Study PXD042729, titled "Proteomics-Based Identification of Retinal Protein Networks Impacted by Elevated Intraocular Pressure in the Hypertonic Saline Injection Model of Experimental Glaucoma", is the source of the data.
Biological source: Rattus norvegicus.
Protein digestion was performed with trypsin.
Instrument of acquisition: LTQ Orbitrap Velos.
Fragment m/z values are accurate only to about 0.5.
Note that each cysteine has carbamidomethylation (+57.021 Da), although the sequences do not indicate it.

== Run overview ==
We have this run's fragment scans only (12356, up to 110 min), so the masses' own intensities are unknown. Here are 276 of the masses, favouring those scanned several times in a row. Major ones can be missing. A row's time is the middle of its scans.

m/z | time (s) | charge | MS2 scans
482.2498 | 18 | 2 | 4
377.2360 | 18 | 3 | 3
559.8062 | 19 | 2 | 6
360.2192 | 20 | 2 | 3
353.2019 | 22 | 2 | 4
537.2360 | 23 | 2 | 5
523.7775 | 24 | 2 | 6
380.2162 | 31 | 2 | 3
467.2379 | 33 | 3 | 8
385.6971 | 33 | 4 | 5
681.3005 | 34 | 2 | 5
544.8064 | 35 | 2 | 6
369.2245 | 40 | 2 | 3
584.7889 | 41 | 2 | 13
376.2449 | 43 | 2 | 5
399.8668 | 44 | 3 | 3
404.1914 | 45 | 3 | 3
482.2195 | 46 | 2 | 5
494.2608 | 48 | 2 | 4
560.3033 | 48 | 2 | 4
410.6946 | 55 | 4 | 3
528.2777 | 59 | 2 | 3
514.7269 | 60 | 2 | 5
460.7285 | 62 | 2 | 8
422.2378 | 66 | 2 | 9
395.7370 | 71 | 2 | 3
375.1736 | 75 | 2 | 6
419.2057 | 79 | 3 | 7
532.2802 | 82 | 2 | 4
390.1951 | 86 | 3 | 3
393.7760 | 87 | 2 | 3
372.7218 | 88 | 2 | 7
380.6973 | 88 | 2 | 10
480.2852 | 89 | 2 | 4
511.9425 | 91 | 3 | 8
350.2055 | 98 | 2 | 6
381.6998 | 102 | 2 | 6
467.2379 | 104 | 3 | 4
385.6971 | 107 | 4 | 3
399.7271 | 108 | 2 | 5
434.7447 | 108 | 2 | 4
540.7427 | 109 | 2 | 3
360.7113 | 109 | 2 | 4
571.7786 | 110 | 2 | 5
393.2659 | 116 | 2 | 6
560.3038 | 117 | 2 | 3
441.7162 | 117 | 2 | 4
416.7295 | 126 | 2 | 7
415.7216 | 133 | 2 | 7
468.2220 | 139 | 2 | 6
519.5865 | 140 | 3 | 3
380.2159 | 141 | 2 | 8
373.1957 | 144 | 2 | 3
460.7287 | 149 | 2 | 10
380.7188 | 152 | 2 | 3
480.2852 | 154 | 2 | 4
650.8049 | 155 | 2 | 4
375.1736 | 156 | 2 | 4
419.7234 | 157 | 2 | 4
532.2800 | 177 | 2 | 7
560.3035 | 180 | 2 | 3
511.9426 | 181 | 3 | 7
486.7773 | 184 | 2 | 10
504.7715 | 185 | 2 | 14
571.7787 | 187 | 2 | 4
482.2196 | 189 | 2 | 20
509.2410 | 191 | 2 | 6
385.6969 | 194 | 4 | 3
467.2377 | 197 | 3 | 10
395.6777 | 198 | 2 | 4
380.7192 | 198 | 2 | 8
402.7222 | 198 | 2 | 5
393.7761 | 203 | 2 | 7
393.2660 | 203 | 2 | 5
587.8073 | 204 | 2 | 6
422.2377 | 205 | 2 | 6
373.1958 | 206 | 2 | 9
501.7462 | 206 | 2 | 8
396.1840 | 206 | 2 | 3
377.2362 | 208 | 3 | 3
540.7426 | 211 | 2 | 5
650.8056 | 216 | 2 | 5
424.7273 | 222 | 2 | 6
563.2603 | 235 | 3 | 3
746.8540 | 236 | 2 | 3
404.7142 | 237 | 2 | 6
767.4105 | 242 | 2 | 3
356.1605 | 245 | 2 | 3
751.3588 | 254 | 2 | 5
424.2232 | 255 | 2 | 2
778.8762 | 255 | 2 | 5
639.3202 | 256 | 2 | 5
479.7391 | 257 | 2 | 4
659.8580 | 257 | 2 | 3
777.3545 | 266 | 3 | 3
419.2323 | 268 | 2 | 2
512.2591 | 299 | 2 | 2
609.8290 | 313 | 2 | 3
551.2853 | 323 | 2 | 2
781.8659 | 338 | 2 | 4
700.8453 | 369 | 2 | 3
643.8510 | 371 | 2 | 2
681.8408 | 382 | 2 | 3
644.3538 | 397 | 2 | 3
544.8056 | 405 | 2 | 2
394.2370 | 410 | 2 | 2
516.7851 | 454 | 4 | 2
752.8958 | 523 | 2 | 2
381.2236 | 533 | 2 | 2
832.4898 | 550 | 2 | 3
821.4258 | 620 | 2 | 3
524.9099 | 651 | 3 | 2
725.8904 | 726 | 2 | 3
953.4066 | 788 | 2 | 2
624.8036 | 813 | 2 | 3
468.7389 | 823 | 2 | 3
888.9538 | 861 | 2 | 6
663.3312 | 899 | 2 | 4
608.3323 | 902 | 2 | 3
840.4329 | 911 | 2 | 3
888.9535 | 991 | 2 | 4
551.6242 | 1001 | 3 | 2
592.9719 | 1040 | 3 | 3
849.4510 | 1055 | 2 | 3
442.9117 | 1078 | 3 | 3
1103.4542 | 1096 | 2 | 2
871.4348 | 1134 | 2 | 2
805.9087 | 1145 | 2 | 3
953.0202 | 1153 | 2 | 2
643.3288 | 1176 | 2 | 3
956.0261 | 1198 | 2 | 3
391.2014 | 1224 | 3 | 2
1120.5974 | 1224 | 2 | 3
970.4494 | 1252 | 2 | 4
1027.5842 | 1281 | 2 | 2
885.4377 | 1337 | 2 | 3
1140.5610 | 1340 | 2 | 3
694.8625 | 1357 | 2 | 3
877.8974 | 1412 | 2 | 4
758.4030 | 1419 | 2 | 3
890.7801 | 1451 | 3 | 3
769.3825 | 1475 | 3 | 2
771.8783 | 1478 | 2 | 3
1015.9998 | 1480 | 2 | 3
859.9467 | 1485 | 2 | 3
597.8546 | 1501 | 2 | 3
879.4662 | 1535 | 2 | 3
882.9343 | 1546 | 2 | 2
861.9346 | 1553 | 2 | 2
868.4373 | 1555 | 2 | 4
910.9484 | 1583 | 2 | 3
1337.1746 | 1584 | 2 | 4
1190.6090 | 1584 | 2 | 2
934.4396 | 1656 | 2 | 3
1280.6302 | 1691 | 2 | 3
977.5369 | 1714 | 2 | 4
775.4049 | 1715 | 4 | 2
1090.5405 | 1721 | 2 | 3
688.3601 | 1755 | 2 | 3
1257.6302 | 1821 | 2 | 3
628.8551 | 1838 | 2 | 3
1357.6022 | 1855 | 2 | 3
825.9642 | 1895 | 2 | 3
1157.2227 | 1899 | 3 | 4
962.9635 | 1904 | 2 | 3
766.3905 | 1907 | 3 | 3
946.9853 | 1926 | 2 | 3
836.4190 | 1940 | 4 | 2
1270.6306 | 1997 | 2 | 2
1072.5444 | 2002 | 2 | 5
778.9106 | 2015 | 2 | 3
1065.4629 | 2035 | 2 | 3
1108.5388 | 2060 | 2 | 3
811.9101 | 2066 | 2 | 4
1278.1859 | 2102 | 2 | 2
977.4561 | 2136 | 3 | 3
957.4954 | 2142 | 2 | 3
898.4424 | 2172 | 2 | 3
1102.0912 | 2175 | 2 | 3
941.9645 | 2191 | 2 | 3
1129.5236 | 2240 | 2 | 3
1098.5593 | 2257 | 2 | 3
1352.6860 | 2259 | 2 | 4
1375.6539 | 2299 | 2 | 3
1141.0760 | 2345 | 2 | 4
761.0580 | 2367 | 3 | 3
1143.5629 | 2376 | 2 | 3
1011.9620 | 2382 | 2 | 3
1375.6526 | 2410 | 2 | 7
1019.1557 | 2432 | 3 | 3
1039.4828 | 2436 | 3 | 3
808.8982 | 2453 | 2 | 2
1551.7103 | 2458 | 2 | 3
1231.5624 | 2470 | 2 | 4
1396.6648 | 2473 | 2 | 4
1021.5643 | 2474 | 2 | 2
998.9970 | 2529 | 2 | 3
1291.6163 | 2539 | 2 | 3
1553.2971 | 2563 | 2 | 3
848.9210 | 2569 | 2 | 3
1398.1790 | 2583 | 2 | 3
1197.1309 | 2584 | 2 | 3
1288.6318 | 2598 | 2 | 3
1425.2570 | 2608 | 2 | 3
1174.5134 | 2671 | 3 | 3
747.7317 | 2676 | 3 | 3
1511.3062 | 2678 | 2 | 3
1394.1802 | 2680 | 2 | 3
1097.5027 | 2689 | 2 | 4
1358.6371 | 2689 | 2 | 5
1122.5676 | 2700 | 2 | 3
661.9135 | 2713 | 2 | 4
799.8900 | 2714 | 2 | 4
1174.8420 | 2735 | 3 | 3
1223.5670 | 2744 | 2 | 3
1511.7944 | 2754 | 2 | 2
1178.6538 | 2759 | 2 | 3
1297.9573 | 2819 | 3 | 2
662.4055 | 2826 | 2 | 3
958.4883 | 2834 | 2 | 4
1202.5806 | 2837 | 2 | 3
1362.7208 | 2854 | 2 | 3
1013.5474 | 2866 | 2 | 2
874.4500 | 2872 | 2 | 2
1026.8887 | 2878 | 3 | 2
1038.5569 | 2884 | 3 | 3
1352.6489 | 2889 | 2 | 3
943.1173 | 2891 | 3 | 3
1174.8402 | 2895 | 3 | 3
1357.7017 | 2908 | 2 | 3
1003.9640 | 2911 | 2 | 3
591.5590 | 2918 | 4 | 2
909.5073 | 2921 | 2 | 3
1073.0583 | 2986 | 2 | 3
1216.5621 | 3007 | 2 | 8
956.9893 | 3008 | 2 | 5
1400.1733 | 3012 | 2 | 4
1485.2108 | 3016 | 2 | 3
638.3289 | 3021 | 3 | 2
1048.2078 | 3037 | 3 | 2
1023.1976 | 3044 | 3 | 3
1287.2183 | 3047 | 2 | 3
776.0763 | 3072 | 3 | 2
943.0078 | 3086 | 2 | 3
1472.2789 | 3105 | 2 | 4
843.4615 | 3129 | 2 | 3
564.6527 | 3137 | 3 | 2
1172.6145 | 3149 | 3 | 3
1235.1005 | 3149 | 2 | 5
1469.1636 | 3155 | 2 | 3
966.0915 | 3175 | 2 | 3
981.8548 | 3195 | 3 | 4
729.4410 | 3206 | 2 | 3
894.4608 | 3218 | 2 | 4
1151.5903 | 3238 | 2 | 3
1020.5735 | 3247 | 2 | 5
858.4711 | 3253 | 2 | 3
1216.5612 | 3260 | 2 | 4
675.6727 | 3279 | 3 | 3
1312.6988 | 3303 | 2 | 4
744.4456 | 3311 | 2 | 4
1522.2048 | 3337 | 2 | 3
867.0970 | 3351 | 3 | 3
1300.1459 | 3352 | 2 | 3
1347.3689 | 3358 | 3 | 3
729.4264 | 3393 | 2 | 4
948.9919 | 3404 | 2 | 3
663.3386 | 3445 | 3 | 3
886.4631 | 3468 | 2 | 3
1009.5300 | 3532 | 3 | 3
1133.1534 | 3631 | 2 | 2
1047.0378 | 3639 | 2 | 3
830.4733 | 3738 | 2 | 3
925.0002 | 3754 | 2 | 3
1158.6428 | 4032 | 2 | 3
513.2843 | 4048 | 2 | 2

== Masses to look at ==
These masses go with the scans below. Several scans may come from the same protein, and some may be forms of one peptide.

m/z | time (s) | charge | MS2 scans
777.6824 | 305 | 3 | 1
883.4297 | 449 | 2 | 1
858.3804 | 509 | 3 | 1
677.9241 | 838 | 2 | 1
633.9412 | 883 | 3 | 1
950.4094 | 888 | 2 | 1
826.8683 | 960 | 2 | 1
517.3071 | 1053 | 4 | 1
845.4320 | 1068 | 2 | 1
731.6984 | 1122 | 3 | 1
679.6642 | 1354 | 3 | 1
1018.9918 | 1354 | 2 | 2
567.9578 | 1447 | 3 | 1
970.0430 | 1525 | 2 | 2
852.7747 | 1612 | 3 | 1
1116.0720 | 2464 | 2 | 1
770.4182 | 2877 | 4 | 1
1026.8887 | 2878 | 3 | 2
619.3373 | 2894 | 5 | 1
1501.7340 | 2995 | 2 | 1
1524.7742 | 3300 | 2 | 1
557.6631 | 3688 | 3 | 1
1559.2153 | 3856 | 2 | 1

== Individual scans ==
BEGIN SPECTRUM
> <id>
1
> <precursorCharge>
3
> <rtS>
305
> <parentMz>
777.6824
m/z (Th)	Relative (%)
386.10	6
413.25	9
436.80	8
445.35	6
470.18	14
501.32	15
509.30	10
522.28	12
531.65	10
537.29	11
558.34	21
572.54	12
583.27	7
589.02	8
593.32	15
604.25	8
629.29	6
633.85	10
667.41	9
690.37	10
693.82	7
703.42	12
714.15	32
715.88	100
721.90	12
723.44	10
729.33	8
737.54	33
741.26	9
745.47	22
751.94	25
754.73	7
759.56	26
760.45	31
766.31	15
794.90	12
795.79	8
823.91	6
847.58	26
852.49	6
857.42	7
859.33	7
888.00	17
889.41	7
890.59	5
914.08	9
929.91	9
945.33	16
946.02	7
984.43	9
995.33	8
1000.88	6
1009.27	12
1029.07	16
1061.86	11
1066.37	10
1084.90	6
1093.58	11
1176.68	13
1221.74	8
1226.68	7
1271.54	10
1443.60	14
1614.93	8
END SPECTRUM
Match: ADAGKDANN(deam)PAEDGDAKTDQAQK, moderate, 65%; ADAGKDAN(deam)NPAEDGDAKTDQAQK, very weak, 10%; anything else, very weak, 25%
The fragments leave the site open.
From: Non-histone chromosomal protein HMG-17 (Hmgn2, P18437), if the peptide is right
Fragment ions, taking the likeliest candidate: 690.37 y6; 889.41 y8 +AK; 445.35 y8++; 1176.68 y11 +DGD; 589.02 y11++; 737.54 y14++ +PAE; 794.90 y15++ +N(deam); 945.33 y18++ +DAN; 1009.27 y19++ +K; 715.88 y21+++ +AG; 558.34 b6; 629.29 b7 +A; 721.90 b15++; 1029.07 b21++; 984.43 b20-H2O++

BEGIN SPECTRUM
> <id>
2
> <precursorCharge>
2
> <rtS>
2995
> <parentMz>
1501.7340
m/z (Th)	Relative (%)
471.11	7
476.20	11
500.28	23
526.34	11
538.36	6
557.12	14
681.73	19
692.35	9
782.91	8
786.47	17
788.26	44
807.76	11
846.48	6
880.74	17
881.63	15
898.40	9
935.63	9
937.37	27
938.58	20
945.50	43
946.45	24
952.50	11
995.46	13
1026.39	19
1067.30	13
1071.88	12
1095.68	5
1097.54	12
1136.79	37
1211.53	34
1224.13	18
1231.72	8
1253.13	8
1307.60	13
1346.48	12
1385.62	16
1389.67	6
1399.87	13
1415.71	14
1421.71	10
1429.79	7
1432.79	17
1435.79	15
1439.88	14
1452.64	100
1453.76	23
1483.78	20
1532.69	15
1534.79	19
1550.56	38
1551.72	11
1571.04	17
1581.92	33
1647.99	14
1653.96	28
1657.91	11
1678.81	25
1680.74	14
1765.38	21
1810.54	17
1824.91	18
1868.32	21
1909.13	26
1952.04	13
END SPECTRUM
Match: ELQNAPDAIPESGVEPPPLDTAWVEATR, strong, 90%
From: COP9 signalosome complex subunit 1 (Gps1, P97834)
Fragment ions: 476.20 y4; 1452.64 y13; 1581.92 y14 +E; 1680.74 y15 +V; 1824.91 y17 +SG; 1224.13 y23++; 952.50 b9; 1421.71 b14; 1550.56 b15 +E; 538.36 b5-H2O; 1532.69 b15-H2O; 1453.76 y13 13C; 1551.72 b15 13C

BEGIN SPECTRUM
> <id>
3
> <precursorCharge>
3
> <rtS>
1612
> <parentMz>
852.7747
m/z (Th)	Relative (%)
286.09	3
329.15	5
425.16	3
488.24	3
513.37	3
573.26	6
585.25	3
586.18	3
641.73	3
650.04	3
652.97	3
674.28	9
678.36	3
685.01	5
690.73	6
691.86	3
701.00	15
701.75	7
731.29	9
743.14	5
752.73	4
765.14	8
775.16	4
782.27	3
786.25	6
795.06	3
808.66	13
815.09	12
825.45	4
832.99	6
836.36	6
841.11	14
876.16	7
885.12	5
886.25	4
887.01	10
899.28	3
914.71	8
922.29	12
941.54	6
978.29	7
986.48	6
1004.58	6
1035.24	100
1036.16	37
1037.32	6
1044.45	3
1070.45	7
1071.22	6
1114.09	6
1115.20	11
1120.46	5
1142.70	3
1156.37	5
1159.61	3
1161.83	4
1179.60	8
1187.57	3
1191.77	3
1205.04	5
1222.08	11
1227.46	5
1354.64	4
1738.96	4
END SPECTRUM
Match: ISESAPEAEELPPIAHGAPITDRR, strong, 90%
From: Protein IMPACT (Impact, Q5GFD9)
Fragment ions: 701.00 y13++; 922.29 y17++; 986.48 y18++ +E; 1035.24 y19++ +P; 1222.08 y23++; 815.09 y23+++; 488.24 b5; 585.25 b6 +P; 1156.37 b11; 836.36 b16++; 1191.77 b23++; 1004.58 y9-H2O

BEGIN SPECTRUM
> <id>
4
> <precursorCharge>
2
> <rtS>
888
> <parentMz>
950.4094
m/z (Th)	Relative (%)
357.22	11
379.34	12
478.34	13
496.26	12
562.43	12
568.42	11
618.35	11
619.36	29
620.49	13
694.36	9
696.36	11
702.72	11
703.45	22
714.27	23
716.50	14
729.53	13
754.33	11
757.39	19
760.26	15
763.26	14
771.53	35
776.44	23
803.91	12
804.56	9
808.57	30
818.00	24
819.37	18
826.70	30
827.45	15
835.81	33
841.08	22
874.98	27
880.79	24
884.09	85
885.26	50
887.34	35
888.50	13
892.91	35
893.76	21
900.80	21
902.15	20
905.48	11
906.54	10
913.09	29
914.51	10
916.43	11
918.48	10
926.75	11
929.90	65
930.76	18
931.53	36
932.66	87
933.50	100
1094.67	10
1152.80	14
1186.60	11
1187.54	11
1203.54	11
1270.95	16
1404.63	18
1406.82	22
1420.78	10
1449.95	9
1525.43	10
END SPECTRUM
Match: DDKHGGYENAVHSGALDD, strong, 90%
From: T-complex protein 1 subunit alpha (Tcp1, P28480)
Fragment ions: 714.27 y7; 1404.63 y14; 702.72 y14++; 771.53 y15++ +H; 835.81 y16++ +K; 892.91 y17++ +D; 496.26 b4; 902.15 b8; 826.70 b16++ or y16-H2O++; 884.09 y9 or b8-H2O

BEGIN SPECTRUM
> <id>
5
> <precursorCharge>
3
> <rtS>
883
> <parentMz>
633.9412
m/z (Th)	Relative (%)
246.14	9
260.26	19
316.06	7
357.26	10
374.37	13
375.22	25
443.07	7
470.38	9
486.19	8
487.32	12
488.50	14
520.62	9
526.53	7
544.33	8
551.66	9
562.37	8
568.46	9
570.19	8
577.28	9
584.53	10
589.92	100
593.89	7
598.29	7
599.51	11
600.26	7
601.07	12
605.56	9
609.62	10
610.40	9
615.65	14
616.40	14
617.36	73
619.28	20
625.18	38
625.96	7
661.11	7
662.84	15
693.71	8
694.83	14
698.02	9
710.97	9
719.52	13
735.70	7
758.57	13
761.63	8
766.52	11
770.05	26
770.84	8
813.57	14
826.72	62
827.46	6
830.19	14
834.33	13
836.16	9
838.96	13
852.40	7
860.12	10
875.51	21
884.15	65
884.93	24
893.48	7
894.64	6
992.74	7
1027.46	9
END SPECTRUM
Match: DDKHGGYENAVHSGALDD, strong, 90%
From: T-complex protein 1 subunit alpha (Tcp1, P28480)
Fragment ions: 577.28 y6; 813.57 y8 +VH; 544.33 b10++; 593.89 b11++ +V; 770.05 b15++; 826.72 b16++ +L; 884.15 b17++ +D; 589.92 b17+++

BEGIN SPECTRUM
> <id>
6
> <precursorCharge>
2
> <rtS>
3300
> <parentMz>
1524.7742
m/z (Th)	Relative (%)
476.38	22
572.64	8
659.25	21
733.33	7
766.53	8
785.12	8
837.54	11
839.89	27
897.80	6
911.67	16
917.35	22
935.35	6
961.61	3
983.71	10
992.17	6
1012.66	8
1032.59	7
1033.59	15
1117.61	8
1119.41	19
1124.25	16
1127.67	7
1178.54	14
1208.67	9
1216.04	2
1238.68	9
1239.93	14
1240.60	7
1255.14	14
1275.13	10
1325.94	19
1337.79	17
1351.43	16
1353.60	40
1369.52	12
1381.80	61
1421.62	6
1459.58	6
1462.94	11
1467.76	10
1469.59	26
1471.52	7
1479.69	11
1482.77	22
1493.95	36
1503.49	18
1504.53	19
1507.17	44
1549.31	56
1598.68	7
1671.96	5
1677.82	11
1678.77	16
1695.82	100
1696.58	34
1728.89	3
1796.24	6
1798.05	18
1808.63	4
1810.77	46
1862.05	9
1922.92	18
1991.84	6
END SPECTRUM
Match: VLELDNVKSEIIPMFSNLASDEQDSVR, strong, 90%
From: Protein phosphatase 2 scaffold subunit A alpha (Ppp2r1a, A0ABK0M661)
Fragment ions: 476.38 y4; 733.33 y6 +EQ; 935.35 y8 +SD; 1119.41 y10 +LA; 1467.76 y13 +FSN; 1598.68 y14 +M; 1695.82 y15 +P; 961.61 y17++ +II; 911.67 b8; 1127.67 b10 +SE; 1240.60 b11 +I; 1353.60 b12 +I; 1728.89 b15 +PMF; 917.35 y8-H2O; 1677.82 y15-H2O; 1678.77 y15-NH3; 766.53 b7-NH3; 1798.05 b16-H2O; 1325.94 a12

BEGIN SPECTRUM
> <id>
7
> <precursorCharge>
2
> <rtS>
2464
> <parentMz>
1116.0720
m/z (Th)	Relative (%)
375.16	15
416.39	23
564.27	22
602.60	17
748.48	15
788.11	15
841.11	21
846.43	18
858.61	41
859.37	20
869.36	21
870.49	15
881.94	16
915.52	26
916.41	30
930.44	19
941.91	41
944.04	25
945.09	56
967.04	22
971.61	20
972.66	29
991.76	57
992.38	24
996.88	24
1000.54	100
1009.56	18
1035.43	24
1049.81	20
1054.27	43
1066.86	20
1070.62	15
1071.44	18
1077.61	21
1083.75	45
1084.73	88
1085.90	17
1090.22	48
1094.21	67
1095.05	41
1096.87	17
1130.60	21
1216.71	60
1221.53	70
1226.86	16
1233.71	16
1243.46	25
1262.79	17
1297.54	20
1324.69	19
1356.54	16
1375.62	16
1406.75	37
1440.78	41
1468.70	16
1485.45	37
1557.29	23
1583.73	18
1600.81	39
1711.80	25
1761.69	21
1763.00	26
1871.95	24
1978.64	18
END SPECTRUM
Match: TIQQCCENILLNAAWLKR, strong, 90%
From: Aminopeptidase (Npepps, F1M9V7)
Fragment ions: 416.39 y3 +LKR; 602.60 y4 +W; 858.61 y7 +NAA; 971.61 y8 +L; 1084.73 y9 +L; 1440.78 y12 +ENI; 1600.81 y13 +C; 945.09 y15++ +QC; 1871.95 y15-NH3; 1130.60 b9-NH3; 1243.46 b10-NH3; 1356.54 b11-NH3; 1085.90 y9 13C

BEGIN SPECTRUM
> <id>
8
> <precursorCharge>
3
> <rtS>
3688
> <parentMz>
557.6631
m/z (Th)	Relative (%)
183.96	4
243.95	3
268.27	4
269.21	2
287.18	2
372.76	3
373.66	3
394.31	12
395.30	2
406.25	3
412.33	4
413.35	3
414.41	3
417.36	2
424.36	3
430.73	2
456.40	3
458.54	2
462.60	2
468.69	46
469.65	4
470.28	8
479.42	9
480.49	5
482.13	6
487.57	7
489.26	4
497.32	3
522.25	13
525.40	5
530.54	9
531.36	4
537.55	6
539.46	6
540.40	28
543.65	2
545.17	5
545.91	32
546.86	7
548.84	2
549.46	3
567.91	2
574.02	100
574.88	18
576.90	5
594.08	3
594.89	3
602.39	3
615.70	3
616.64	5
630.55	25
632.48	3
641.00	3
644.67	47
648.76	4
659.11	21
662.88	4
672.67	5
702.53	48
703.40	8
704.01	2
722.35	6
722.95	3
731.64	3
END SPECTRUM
Match: VPVPSKAGSLSTLSLSK, weak, 45%; anything else, weak, 55%
From: Transcription factor AP-2 epsilon (Tfap2e, D3ZJ69), if the peptide is right
Fragment ions: 468.69 b10++ or y9++

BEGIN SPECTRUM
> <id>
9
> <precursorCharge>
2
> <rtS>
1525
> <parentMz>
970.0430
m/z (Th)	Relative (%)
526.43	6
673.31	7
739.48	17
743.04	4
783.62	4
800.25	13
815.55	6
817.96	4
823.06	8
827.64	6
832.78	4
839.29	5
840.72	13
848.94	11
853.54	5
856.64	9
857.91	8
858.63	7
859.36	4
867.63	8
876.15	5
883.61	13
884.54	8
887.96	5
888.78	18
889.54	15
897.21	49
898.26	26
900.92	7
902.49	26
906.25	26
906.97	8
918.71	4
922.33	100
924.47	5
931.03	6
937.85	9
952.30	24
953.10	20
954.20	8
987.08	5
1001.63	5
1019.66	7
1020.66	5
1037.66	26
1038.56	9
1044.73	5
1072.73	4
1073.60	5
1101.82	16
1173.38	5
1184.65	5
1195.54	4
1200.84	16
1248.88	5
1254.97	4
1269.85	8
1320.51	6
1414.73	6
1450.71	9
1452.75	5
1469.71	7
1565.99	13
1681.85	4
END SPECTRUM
Match: KVINAFNDGLKHLDNLK, very strong, 99%
From: Hemoglobin subunit beta-2 (P11517) (or a close relative)
Fragment ions: 739.48 y6; 867.63 y7 +K; 1037.66 y9 +GL; 743.04 y13++; 800.25 y14++ +N; 856.64 y15++ +I; 906.25 y16++ +V; 526.43 b5; 673.31 b6 +F; 902.49 b8 +ND; 1072.73 b10 +GL; 1200.84 b11 +K; 1450.71 b13 +HL; 1565.99 b14 +D; 840.72 b15++ +N; 1019.66 y9-H2O; 1044.73 a10; 897.21 b16++ or y16-H2O++; 1038.56 y9 13C

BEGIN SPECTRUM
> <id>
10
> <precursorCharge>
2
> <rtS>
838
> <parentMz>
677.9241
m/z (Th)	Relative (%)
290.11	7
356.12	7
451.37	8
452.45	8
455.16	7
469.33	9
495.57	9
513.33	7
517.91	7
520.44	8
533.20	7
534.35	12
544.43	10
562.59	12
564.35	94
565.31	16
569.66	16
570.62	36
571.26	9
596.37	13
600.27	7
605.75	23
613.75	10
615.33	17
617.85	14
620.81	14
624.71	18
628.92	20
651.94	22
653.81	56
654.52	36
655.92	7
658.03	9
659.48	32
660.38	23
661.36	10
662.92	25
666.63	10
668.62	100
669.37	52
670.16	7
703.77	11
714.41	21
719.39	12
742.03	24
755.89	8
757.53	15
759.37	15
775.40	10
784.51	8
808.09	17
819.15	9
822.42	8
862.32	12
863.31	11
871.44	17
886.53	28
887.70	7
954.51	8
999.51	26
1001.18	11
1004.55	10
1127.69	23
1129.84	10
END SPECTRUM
Match: VKKLEAAAAALAAK, very strong, 99%
From: Large ribosomal subunit protein uL4 (Rpl4, P50878)
Fragment ions: 544.43 y6; 615.33 y7 +A; 757.53 y9 +AA; 886.53 y10 +E; 999.51 y11 +L; 1127.69 y12 +K; 564.35 y12++; 356.12 b3 +VKK; 469.33 b4 +L; 455.16 y5-H2O; 451.37 b4-H2O; 668.62 prec-H2O++; 887.70 y10 13C

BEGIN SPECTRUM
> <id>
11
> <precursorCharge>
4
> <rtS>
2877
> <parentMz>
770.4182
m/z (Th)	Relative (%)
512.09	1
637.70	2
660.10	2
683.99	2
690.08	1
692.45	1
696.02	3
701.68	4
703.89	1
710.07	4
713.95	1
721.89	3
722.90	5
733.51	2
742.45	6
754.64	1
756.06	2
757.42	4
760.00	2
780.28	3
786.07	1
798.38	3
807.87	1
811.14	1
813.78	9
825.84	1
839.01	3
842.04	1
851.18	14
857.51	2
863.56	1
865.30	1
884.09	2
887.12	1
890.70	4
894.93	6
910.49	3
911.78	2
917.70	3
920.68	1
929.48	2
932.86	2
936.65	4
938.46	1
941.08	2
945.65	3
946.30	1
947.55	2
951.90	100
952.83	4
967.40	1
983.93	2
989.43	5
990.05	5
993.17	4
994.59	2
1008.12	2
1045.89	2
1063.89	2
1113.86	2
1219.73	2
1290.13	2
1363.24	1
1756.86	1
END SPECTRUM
Match: LLGNMIVIVLGHHLGKEFSPCAQAAFQK, strong, 90%
From: a variant or close relative of Hemoglobin subunit beta-2 (P11517)
Fragment ions: 742.45 y20+++; 780.28 y21+++ +I; 851.18 y23+++ +IV; 951.90 y26+++ +GNM; 989.43 y27+++ +L; 756.06 b14++; 936.65 b9-NH3

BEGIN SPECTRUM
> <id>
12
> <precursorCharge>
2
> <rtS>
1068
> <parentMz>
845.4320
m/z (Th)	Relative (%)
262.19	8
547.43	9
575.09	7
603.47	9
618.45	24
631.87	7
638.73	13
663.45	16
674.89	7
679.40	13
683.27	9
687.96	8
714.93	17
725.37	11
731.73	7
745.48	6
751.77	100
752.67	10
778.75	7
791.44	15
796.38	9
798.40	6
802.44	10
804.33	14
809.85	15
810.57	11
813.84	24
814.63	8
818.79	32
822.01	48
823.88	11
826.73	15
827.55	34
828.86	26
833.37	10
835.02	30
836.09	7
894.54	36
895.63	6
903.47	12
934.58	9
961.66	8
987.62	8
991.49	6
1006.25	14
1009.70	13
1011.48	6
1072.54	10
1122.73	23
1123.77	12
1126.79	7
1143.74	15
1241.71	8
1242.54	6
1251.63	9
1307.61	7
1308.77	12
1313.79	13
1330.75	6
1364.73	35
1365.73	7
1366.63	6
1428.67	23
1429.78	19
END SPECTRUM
Match: STHGGKIDYIAGLDSR, very strong, 99%
From: Adenine phosphoribosyltransferase (Aprt, P36972)
Fragment ions: 262.19 y2 +SR; 547.43 y5 +GLD; 618.45 y6 +A; 731.73 y7 +I; 894.54 y8 +Y; 1009.70 y9 +D; 1122.73 y10 +I; 1307.61 y12 +GK; 1364.73 y13 +G; 683.27 y13++; 751.77 y14++ +H; 796.38 b8; 1072.54 b10 +YI; 1143.74 b11 +A; 1313.79 b13 +GL; 1428.67 b14 +D; 714.93 b14++; 991.49 y9-H2O; 663.45 b7-H2O; 1126.79 b11-NH3; 895.63 y8 13C; 1123.77 y10 13C; 1365.73 y13 13C; 1429.78 b14 13C

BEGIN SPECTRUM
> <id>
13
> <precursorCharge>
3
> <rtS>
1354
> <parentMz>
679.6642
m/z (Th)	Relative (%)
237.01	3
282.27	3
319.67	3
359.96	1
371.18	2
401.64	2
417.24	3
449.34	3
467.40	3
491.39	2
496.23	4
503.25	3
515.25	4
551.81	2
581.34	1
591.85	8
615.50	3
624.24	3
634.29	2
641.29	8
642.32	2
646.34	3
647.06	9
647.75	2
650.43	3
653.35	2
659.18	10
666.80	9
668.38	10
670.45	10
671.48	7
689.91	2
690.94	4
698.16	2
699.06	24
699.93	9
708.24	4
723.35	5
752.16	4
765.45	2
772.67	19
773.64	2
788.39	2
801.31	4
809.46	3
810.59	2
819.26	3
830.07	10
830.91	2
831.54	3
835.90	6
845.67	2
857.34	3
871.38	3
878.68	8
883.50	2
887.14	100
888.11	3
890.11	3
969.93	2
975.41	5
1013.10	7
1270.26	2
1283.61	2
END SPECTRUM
Match: TYNDFGTQAHTGQLQSIR, very strong, 99%
From: Beta-crystallin A2 (Cryba2, F7ET28)
Fragment ions: 503.25 y4; 801.31 y7 +GQL; 670.45 y12++; 699.06 y13++ +G; 772.67 y14++ +F; 830.07 y15++ +D; 887.14 y16++ +N; 591.85 y16+++; 641.29 b5; 698.16 b6 +G; 647.06 b12++; 624.24 b5-NH3; 237.01 a2; 642.32 b5 13C

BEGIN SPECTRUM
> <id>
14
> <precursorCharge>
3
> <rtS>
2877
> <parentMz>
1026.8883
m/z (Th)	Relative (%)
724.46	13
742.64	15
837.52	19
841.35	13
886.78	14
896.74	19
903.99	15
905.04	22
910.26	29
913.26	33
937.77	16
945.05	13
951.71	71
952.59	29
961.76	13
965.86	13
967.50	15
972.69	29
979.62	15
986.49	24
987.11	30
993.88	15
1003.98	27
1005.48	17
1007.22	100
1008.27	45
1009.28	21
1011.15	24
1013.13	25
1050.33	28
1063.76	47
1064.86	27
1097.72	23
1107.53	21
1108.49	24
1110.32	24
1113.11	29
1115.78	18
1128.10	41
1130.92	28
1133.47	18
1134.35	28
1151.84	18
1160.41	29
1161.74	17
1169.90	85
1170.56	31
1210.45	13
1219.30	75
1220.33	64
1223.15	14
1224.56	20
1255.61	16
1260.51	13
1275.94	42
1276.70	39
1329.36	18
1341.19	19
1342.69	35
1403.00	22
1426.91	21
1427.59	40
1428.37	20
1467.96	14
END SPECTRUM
Match: LLGNMIVIVLGHHLGKEFSPCAQAAFQK, very strong, 99%
From: a variant or close relative of Hemoglobin subunit beta-2 (P11517)
Fragment ions: 1107.53 y10; 841.35 y15++; 910.26 y16++ +H; 1007.22 y18++ +GH; 1063.76 y19++ +L; 1113.11 y20++ +V; 1169.90 y21++ +I; 1219.30 y22++ +V; 1275.94 y23++ +I; 1341.19 y24++ +M; 1426.91 y26++ +GN; 951.71 y26+++; 913.26 b17++; 986.49 b18++ +F; 1329.36 b25++; 1403.00 b26++ +F; 837.52 b8-NH3

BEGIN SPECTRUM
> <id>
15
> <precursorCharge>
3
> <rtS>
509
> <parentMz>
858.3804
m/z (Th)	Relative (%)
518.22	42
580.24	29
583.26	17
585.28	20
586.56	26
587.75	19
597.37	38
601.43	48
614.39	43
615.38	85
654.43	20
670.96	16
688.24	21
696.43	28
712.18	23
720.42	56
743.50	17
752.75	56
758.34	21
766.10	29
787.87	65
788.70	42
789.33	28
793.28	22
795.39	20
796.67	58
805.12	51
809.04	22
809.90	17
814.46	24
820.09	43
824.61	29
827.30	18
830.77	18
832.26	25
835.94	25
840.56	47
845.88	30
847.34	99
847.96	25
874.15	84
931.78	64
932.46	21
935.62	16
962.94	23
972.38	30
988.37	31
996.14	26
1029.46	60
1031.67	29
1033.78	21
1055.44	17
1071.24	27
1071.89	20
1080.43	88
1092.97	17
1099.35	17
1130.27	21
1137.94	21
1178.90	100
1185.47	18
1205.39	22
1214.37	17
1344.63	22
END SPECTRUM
Match: DANNPAEDGDAKTDQAQKADGAGDAK, very strong, 99%
From: Non-histone chromosomal protein HMG-17 (Hmgn2, P18437)
Fragment ions: 518.22 y6; 832.26 y9 +KAD; 752.75 y15++; 787.87 y16++ +A; 845.88 y17++ +D; 874.15 y18++ +G; 931.78 y19++ +D; 996.14 y20++ +E; 1080.43 y22++ +PA; 720.42 y22+++; 796.67 y24+++ +NN; 820.09 y25+++ +A; 583.26 b6; 712.18 b7 +E; 827.30 b8 +D; 935.62 b18++; 1092.97 b22++; 1178.90 b24++ +GD; 1214.37 b25++ +A; 688.24 y14++ or y21+++; 1031.67 y21++ or y11

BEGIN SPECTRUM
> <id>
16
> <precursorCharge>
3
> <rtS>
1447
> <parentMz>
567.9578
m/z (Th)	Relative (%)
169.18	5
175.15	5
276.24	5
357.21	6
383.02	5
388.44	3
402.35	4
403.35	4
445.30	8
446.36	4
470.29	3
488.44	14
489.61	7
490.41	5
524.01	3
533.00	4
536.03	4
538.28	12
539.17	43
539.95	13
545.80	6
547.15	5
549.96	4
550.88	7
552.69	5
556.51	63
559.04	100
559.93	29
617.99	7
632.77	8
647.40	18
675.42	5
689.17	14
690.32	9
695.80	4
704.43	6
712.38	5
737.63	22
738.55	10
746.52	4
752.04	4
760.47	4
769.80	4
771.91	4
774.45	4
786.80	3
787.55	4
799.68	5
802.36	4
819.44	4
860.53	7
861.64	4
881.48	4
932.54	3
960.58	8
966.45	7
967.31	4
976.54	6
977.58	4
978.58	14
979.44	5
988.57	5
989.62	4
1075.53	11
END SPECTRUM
Match: ASMQPAQIAEGAGITTR, very strong, 98%
From: Nuclear mitotic apparatus protein 1 (Numa1, F1LW91)
Fragment ions: 175.15 y1 +R; 276.24 y2 +T; 675.42 y7; 988.57 y10 +IAE; 559.04 y11++ +Q

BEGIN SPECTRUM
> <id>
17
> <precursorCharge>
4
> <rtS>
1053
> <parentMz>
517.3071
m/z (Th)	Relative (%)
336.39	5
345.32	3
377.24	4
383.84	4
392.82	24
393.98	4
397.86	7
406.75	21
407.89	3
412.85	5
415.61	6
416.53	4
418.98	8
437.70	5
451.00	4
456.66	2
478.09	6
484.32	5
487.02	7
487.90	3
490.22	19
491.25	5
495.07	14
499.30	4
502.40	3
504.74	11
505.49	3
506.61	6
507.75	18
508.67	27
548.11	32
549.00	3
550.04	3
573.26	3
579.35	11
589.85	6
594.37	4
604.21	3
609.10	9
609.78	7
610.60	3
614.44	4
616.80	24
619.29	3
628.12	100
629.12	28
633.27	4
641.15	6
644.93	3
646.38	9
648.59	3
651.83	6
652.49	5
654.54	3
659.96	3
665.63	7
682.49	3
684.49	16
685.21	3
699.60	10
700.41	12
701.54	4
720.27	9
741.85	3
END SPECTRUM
Match: IKELTNICSPIISKPKPK, very strong, 98%
From: Heat shock 70 kDa protein 4 (Hspa4, O88600)
Fragment ions: 504.74 y9++; 548.11 y10++ +S; 628.12 y11++ +C; 484.32 b4; 699.60 b6 +TN; 406.75 b7++ +I; 684.49 y6 or y12++

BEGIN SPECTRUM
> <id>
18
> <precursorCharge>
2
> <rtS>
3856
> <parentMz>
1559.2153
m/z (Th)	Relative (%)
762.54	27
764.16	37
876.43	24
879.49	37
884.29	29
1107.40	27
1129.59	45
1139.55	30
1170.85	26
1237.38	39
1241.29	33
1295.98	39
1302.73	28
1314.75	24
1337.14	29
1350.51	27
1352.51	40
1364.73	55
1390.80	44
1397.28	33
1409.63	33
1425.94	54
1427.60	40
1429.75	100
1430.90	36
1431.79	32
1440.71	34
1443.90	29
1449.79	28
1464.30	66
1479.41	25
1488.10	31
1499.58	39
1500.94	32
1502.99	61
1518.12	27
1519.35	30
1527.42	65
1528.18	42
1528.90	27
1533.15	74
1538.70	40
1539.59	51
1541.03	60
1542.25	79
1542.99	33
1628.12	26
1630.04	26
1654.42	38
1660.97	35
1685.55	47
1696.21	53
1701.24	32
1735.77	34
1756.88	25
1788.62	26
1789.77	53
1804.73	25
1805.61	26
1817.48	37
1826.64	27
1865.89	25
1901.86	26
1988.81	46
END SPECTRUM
Match: LM(ox)SANASDLPLSIECFMNDIDVSGTMNR, strong, 90%
From: Heat shock 70 kDa protein 4 (Hspa4, O88600)
Fragment ions: 764.16 y7; 1107.40 y10 +DID; 1352.51 y12 +MN; 1499.58 y13 +F; 1788.62 y15 +EC; 1901.86 y16 +I; 1988.81 y17 +S; 1350.51 y24++; 1129.59 b11

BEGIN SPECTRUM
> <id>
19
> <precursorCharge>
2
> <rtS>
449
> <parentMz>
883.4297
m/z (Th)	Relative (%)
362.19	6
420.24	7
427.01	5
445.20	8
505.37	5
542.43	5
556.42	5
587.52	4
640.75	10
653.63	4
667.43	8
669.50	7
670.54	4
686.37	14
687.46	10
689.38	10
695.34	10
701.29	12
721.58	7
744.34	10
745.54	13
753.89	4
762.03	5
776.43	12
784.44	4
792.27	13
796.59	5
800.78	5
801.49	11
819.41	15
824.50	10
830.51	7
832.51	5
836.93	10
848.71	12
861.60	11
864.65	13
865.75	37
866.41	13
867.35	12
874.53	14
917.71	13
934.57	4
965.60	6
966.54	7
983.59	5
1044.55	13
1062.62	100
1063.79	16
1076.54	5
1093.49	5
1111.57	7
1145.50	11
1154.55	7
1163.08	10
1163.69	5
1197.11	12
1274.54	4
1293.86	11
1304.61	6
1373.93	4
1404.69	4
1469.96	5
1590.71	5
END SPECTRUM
Match: MQTNQTPPTYNKTNK, strong, 90%
From: V-type proton ATPase 116 kDa subunit a 1 (Atp6v0a1, P25286)
Fragment ions: 362.19 y3 +TNK; 965.60 y8; 1062.62 y9 +P; 1163.69 y10 +T; 801.49 b7; 1404.69 b12; 1044.55 y9-H2O; 1274.54 y11-NH3; 686.37 b6-H2O; 784.44 b7-NH3; 1145.50 b10-NH3 or y10-H2O; 874.53 prec-H2O++; 1063.79 y9 13C

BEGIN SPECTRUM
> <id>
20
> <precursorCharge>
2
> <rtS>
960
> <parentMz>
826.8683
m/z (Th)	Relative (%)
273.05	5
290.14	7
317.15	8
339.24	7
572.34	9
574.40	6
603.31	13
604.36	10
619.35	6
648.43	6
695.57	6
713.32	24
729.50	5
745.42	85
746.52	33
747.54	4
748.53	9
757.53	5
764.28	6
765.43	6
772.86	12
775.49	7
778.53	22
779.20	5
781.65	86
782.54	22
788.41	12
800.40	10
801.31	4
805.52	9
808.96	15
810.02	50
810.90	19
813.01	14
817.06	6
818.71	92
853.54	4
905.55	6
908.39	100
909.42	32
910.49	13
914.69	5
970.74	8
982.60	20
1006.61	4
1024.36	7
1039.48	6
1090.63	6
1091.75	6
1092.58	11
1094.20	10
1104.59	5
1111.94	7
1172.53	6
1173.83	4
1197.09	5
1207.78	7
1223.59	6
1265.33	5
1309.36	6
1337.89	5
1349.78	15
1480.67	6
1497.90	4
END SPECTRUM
Match: CRLLSDCANVCER, very strong, 99%
From: Beta-crystallin A2 (Cryba2, F7ET28)
Fragment ions: 748.53 y6; 908.39 y7 +C; 1223.59 y10 +LSD; 317.15 b2 +CR; 745.42 b6; 905.55 b7 +C; 1090.63 b9 +AN; 1349.78 b11 +VC; 1006.61 y8-NH3; 1092.58 y9-H2O; 603.31 y10-H2O++; 1172.53 b10-NH3; 746.52 b6 13C; 909.42 y7 13C; 1091.75 b9 13C

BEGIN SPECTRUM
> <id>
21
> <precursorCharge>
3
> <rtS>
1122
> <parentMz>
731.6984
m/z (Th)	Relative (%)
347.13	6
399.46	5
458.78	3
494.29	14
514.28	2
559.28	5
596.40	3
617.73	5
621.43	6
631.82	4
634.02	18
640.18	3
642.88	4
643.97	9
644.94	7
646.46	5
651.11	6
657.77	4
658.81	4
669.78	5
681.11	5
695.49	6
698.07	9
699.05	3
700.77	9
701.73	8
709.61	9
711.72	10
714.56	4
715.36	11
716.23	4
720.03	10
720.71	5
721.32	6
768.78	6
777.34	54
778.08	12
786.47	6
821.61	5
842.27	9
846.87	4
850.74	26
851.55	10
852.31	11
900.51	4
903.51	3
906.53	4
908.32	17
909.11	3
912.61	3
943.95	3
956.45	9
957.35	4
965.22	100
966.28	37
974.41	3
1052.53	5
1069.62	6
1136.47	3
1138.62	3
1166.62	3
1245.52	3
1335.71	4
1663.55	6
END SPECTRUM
Against scan 13, the neutral mass is about 156.10 Da heavier. Shifted by that mass, divided by the ion's charge: scan 13's y13++ to 777.34 (y14++ here), y14++ to 850.74 (y15++ here), y15++ to 908.32 (y16++ here), y16++ to 965.22 (y17++ here), y16+++ to 643.97 (y17+++ here).
Match: TYNDFGTQAHTGQLQSIRR, very strong, 99%
From: Beta-crystallin A2 (Cryba2, F7ET28)
Fragment ions: 900.51 y7; 634.02 y11++; 777.34 y14++ +GTQ; 850.74 y15++ +F; 908.32 y16++ +D; 965.22 y17++ +N; 643.97 y17+++; 494.29 b4; 711.72 b13++; 514.28 y4-NH3; 842.27 y15-NH3++; 559.28 b10-H2O++; 956.45 y17-NH3++ or y17-H2O++

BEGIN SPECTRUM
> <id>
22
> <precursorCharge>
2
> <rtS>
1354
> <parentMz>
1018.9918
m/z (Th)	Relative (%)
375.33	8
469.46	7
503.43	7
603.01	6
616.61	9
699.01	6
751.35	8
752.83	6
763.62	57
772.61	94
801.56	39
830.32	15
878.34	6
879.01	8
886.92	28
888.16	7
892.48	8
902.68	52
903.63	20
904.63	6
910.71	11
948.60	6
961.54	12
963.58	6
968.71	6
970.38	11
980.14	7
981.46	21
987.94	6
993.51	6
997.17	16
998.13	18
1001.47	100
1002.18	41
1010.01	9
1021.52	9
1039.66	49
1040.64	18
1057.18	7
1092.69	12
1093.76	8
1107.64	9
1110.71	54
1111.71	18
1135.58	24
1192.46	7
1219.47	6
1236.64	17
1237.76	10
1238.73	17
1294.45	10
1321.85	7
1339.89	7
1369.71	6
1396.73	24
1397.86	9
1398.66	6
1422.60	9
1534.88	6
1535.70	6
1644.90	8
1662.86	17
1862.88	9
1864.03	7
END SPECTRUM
Same neutral mass as scan 13, at another charge and at about the same time. The peaks in common include that scan's y4, y7, y13++, y14++, y15++ and y16++.
Match: TYNDFGTQAHTGQLQSIR, very strong, 99%
From: Beta-crystallin A2 (Cryba2, F7ET28)
Fragment ions: 375.33 y3 +SIR; 503.43 y4 +Q; 616.61 y5 +L; 801.56 y7 +GQ; 902.68 y8 +T; 1039.66 y9 +H; 1110.71 y10 +A; 1238.73 y11 +Q; 1339.89 y12 +T; 1396.73 y13 +G; 699.01 y13++; 772.61 y14++ +F; 830.32 y15++ +D; 886.92 y16++ +N; 968.71 y17++ +Y; 1135.58 b10; 1236.64 b11 +T; 1534.88 b14 +GQL; 1662.86 b15 +Q; 1862.88 b17 +SI; 1092.69 y10-H2O; 1321.85 y12-H2O; 763.62 y14-H2O++; 981.46 b9-NH3; 1219.47 b11-NH3; 1644.90 b15-H2O; 1107.64 a10; 1010.01 prec-H2O++; 903.63 y8 13C; 1040.64 y9 13C; 1111.71 y10 13C; 1237.76 b11 13C; 1397.86 y13 13C; 1535.70 b14 13C; 1864.03 b17 13C

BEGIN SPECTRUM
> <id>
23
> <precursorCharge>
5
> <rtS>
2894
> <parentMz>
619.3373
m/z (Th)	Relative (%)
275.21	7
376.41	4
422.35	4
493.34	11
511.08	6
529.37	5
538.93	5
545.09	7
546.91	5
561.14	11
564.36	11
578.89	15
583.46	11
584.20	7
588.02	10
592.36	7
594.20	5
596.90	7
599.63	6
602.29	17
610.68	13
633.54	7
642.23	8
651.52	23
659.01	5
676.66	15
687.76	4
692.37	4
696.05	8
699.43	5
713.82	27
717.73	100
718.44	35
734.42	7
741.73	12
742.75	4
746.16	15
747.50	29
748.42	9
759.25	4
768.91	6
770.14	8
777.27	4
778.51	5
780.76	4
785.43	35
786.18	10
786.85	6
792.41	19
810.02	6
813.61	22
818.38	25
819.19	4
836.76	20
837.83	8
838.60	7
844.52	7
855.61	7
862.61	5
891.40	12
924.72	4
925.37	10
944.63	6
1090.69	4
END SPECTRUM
Match: LLGNMIVIVLGHHLGKEFTPCAQAAFQK, very strong, 99%
From: Hemoglobin subunit beta-2 (P11517) (or a close relative)
Fragment ions: 275.21 y2 +QK; 422.35 y3 +F; 493.34 y4 +A; 564.36 y5 +A; 692.37 y6 +Q; 676.66 y18+++; 529.37 b5; 891.40 b25+++

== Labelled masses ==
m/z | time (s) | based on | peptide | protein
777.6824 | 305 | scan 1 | ADAGKDANN(deam)PAEDGDAKTDQAQK (uncertain) | Hmgn2, if the peptide is right
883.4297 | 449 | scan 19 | MQTNQTPPTYNKTNK | Atp6v0a1
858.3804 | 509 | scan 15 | DANNPAEDGDAKTDQAQKADGAGDAK | Hmgn2
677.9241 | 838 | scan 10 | VKKLEAAAAALAAK | Rpl4
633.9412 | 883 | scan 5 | DDKHGGYENAVHSGALDD | Tcp1
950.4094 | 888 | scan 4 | DDKHGGYENAVHSGALDD | Tcp1
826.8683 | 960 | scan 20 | CRLLSDCANVCER | Cryba2
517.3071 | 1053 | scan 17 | IKELTNICSPIISKPKPK | Hspa4
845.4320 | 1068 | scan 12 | STHGGKIDYIAGLDSR | Aprt
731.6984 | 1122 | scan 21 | TYNDFGTQAHTGQLQSIRR | Cryba2
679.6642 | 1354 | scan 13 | TYNDFGTQAHTGQLQSIR | Cryba2
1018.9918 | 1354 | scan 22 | TYNDFGTQAHTGQLQSIR | Cryba2
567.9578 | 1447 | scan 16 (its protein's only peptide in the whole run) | ASMQPAQIAEGAGITTR | Numa1 (rests on one peptide)
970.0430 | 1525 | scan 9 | KVINAFNDGLKHLDNLK | Hemoglobin subunit beta-2 (P11517) (or a close relative)
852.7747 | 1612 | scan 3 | ISESAPEAEELPPIAHGAPITDRR | Impact
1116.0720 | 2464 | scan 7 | TIQQCCENILLNAAWLKR | Npepps
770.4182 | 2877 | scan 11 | LLGNMIVIVLGHHLGKEFSPCAQAAFQK | a variant or close relative of Hemoglobin subunit beta-2 (P11517)
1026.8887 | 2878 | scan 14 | LLGNMIVIVLGHHLGKEFSPCAQAAFQK | a variant or close relative of Hemoglobin subunit beta-2 (P11517)
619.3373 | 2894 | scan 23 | LLGNMIVIVLGHHLGKEFTPCAQAAFQK | Hemoglobin subunit beta-2 (P11517) (or a close relative)
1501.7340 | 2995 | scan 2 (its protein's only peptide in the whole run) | ELQNAPDAIPESGVEPPPLDTAWVEATR | Gps1 (rests on one peptide)
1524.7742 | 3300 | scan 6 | VLELDNVKSEIIPMFSNLASDEQDSVR | Ppp2r1a
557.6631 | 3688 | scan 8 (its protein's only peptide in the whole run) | VPVPSKAGSLSTLSLSK (only a guess) | Tfap2e, if the peptide is right (rests on one peptide)
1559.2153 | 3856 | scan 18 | LM(ox)SANASDLPLSIECFMNDIDVSGTMNR | Hspa4

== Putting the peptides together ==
- Scans 9, 11, 14 and 23: 3 peptides of Hemoglobin subunit beta-2 (P11517) or of its close relatives.
- Scans 13, 20, 21 and 22: 3 peptides of Beta-crystallin A2 (Cryba2, F7ET28). These scans cover residues 27-39 and 176-194 of its 197 residues.
- Scans 17 and 18: 2 peptides of Heat shock 70 kDa protein 4 (Hspa4, O88600). These scans cover residues 276-303 and 772-789 of its 840 residues.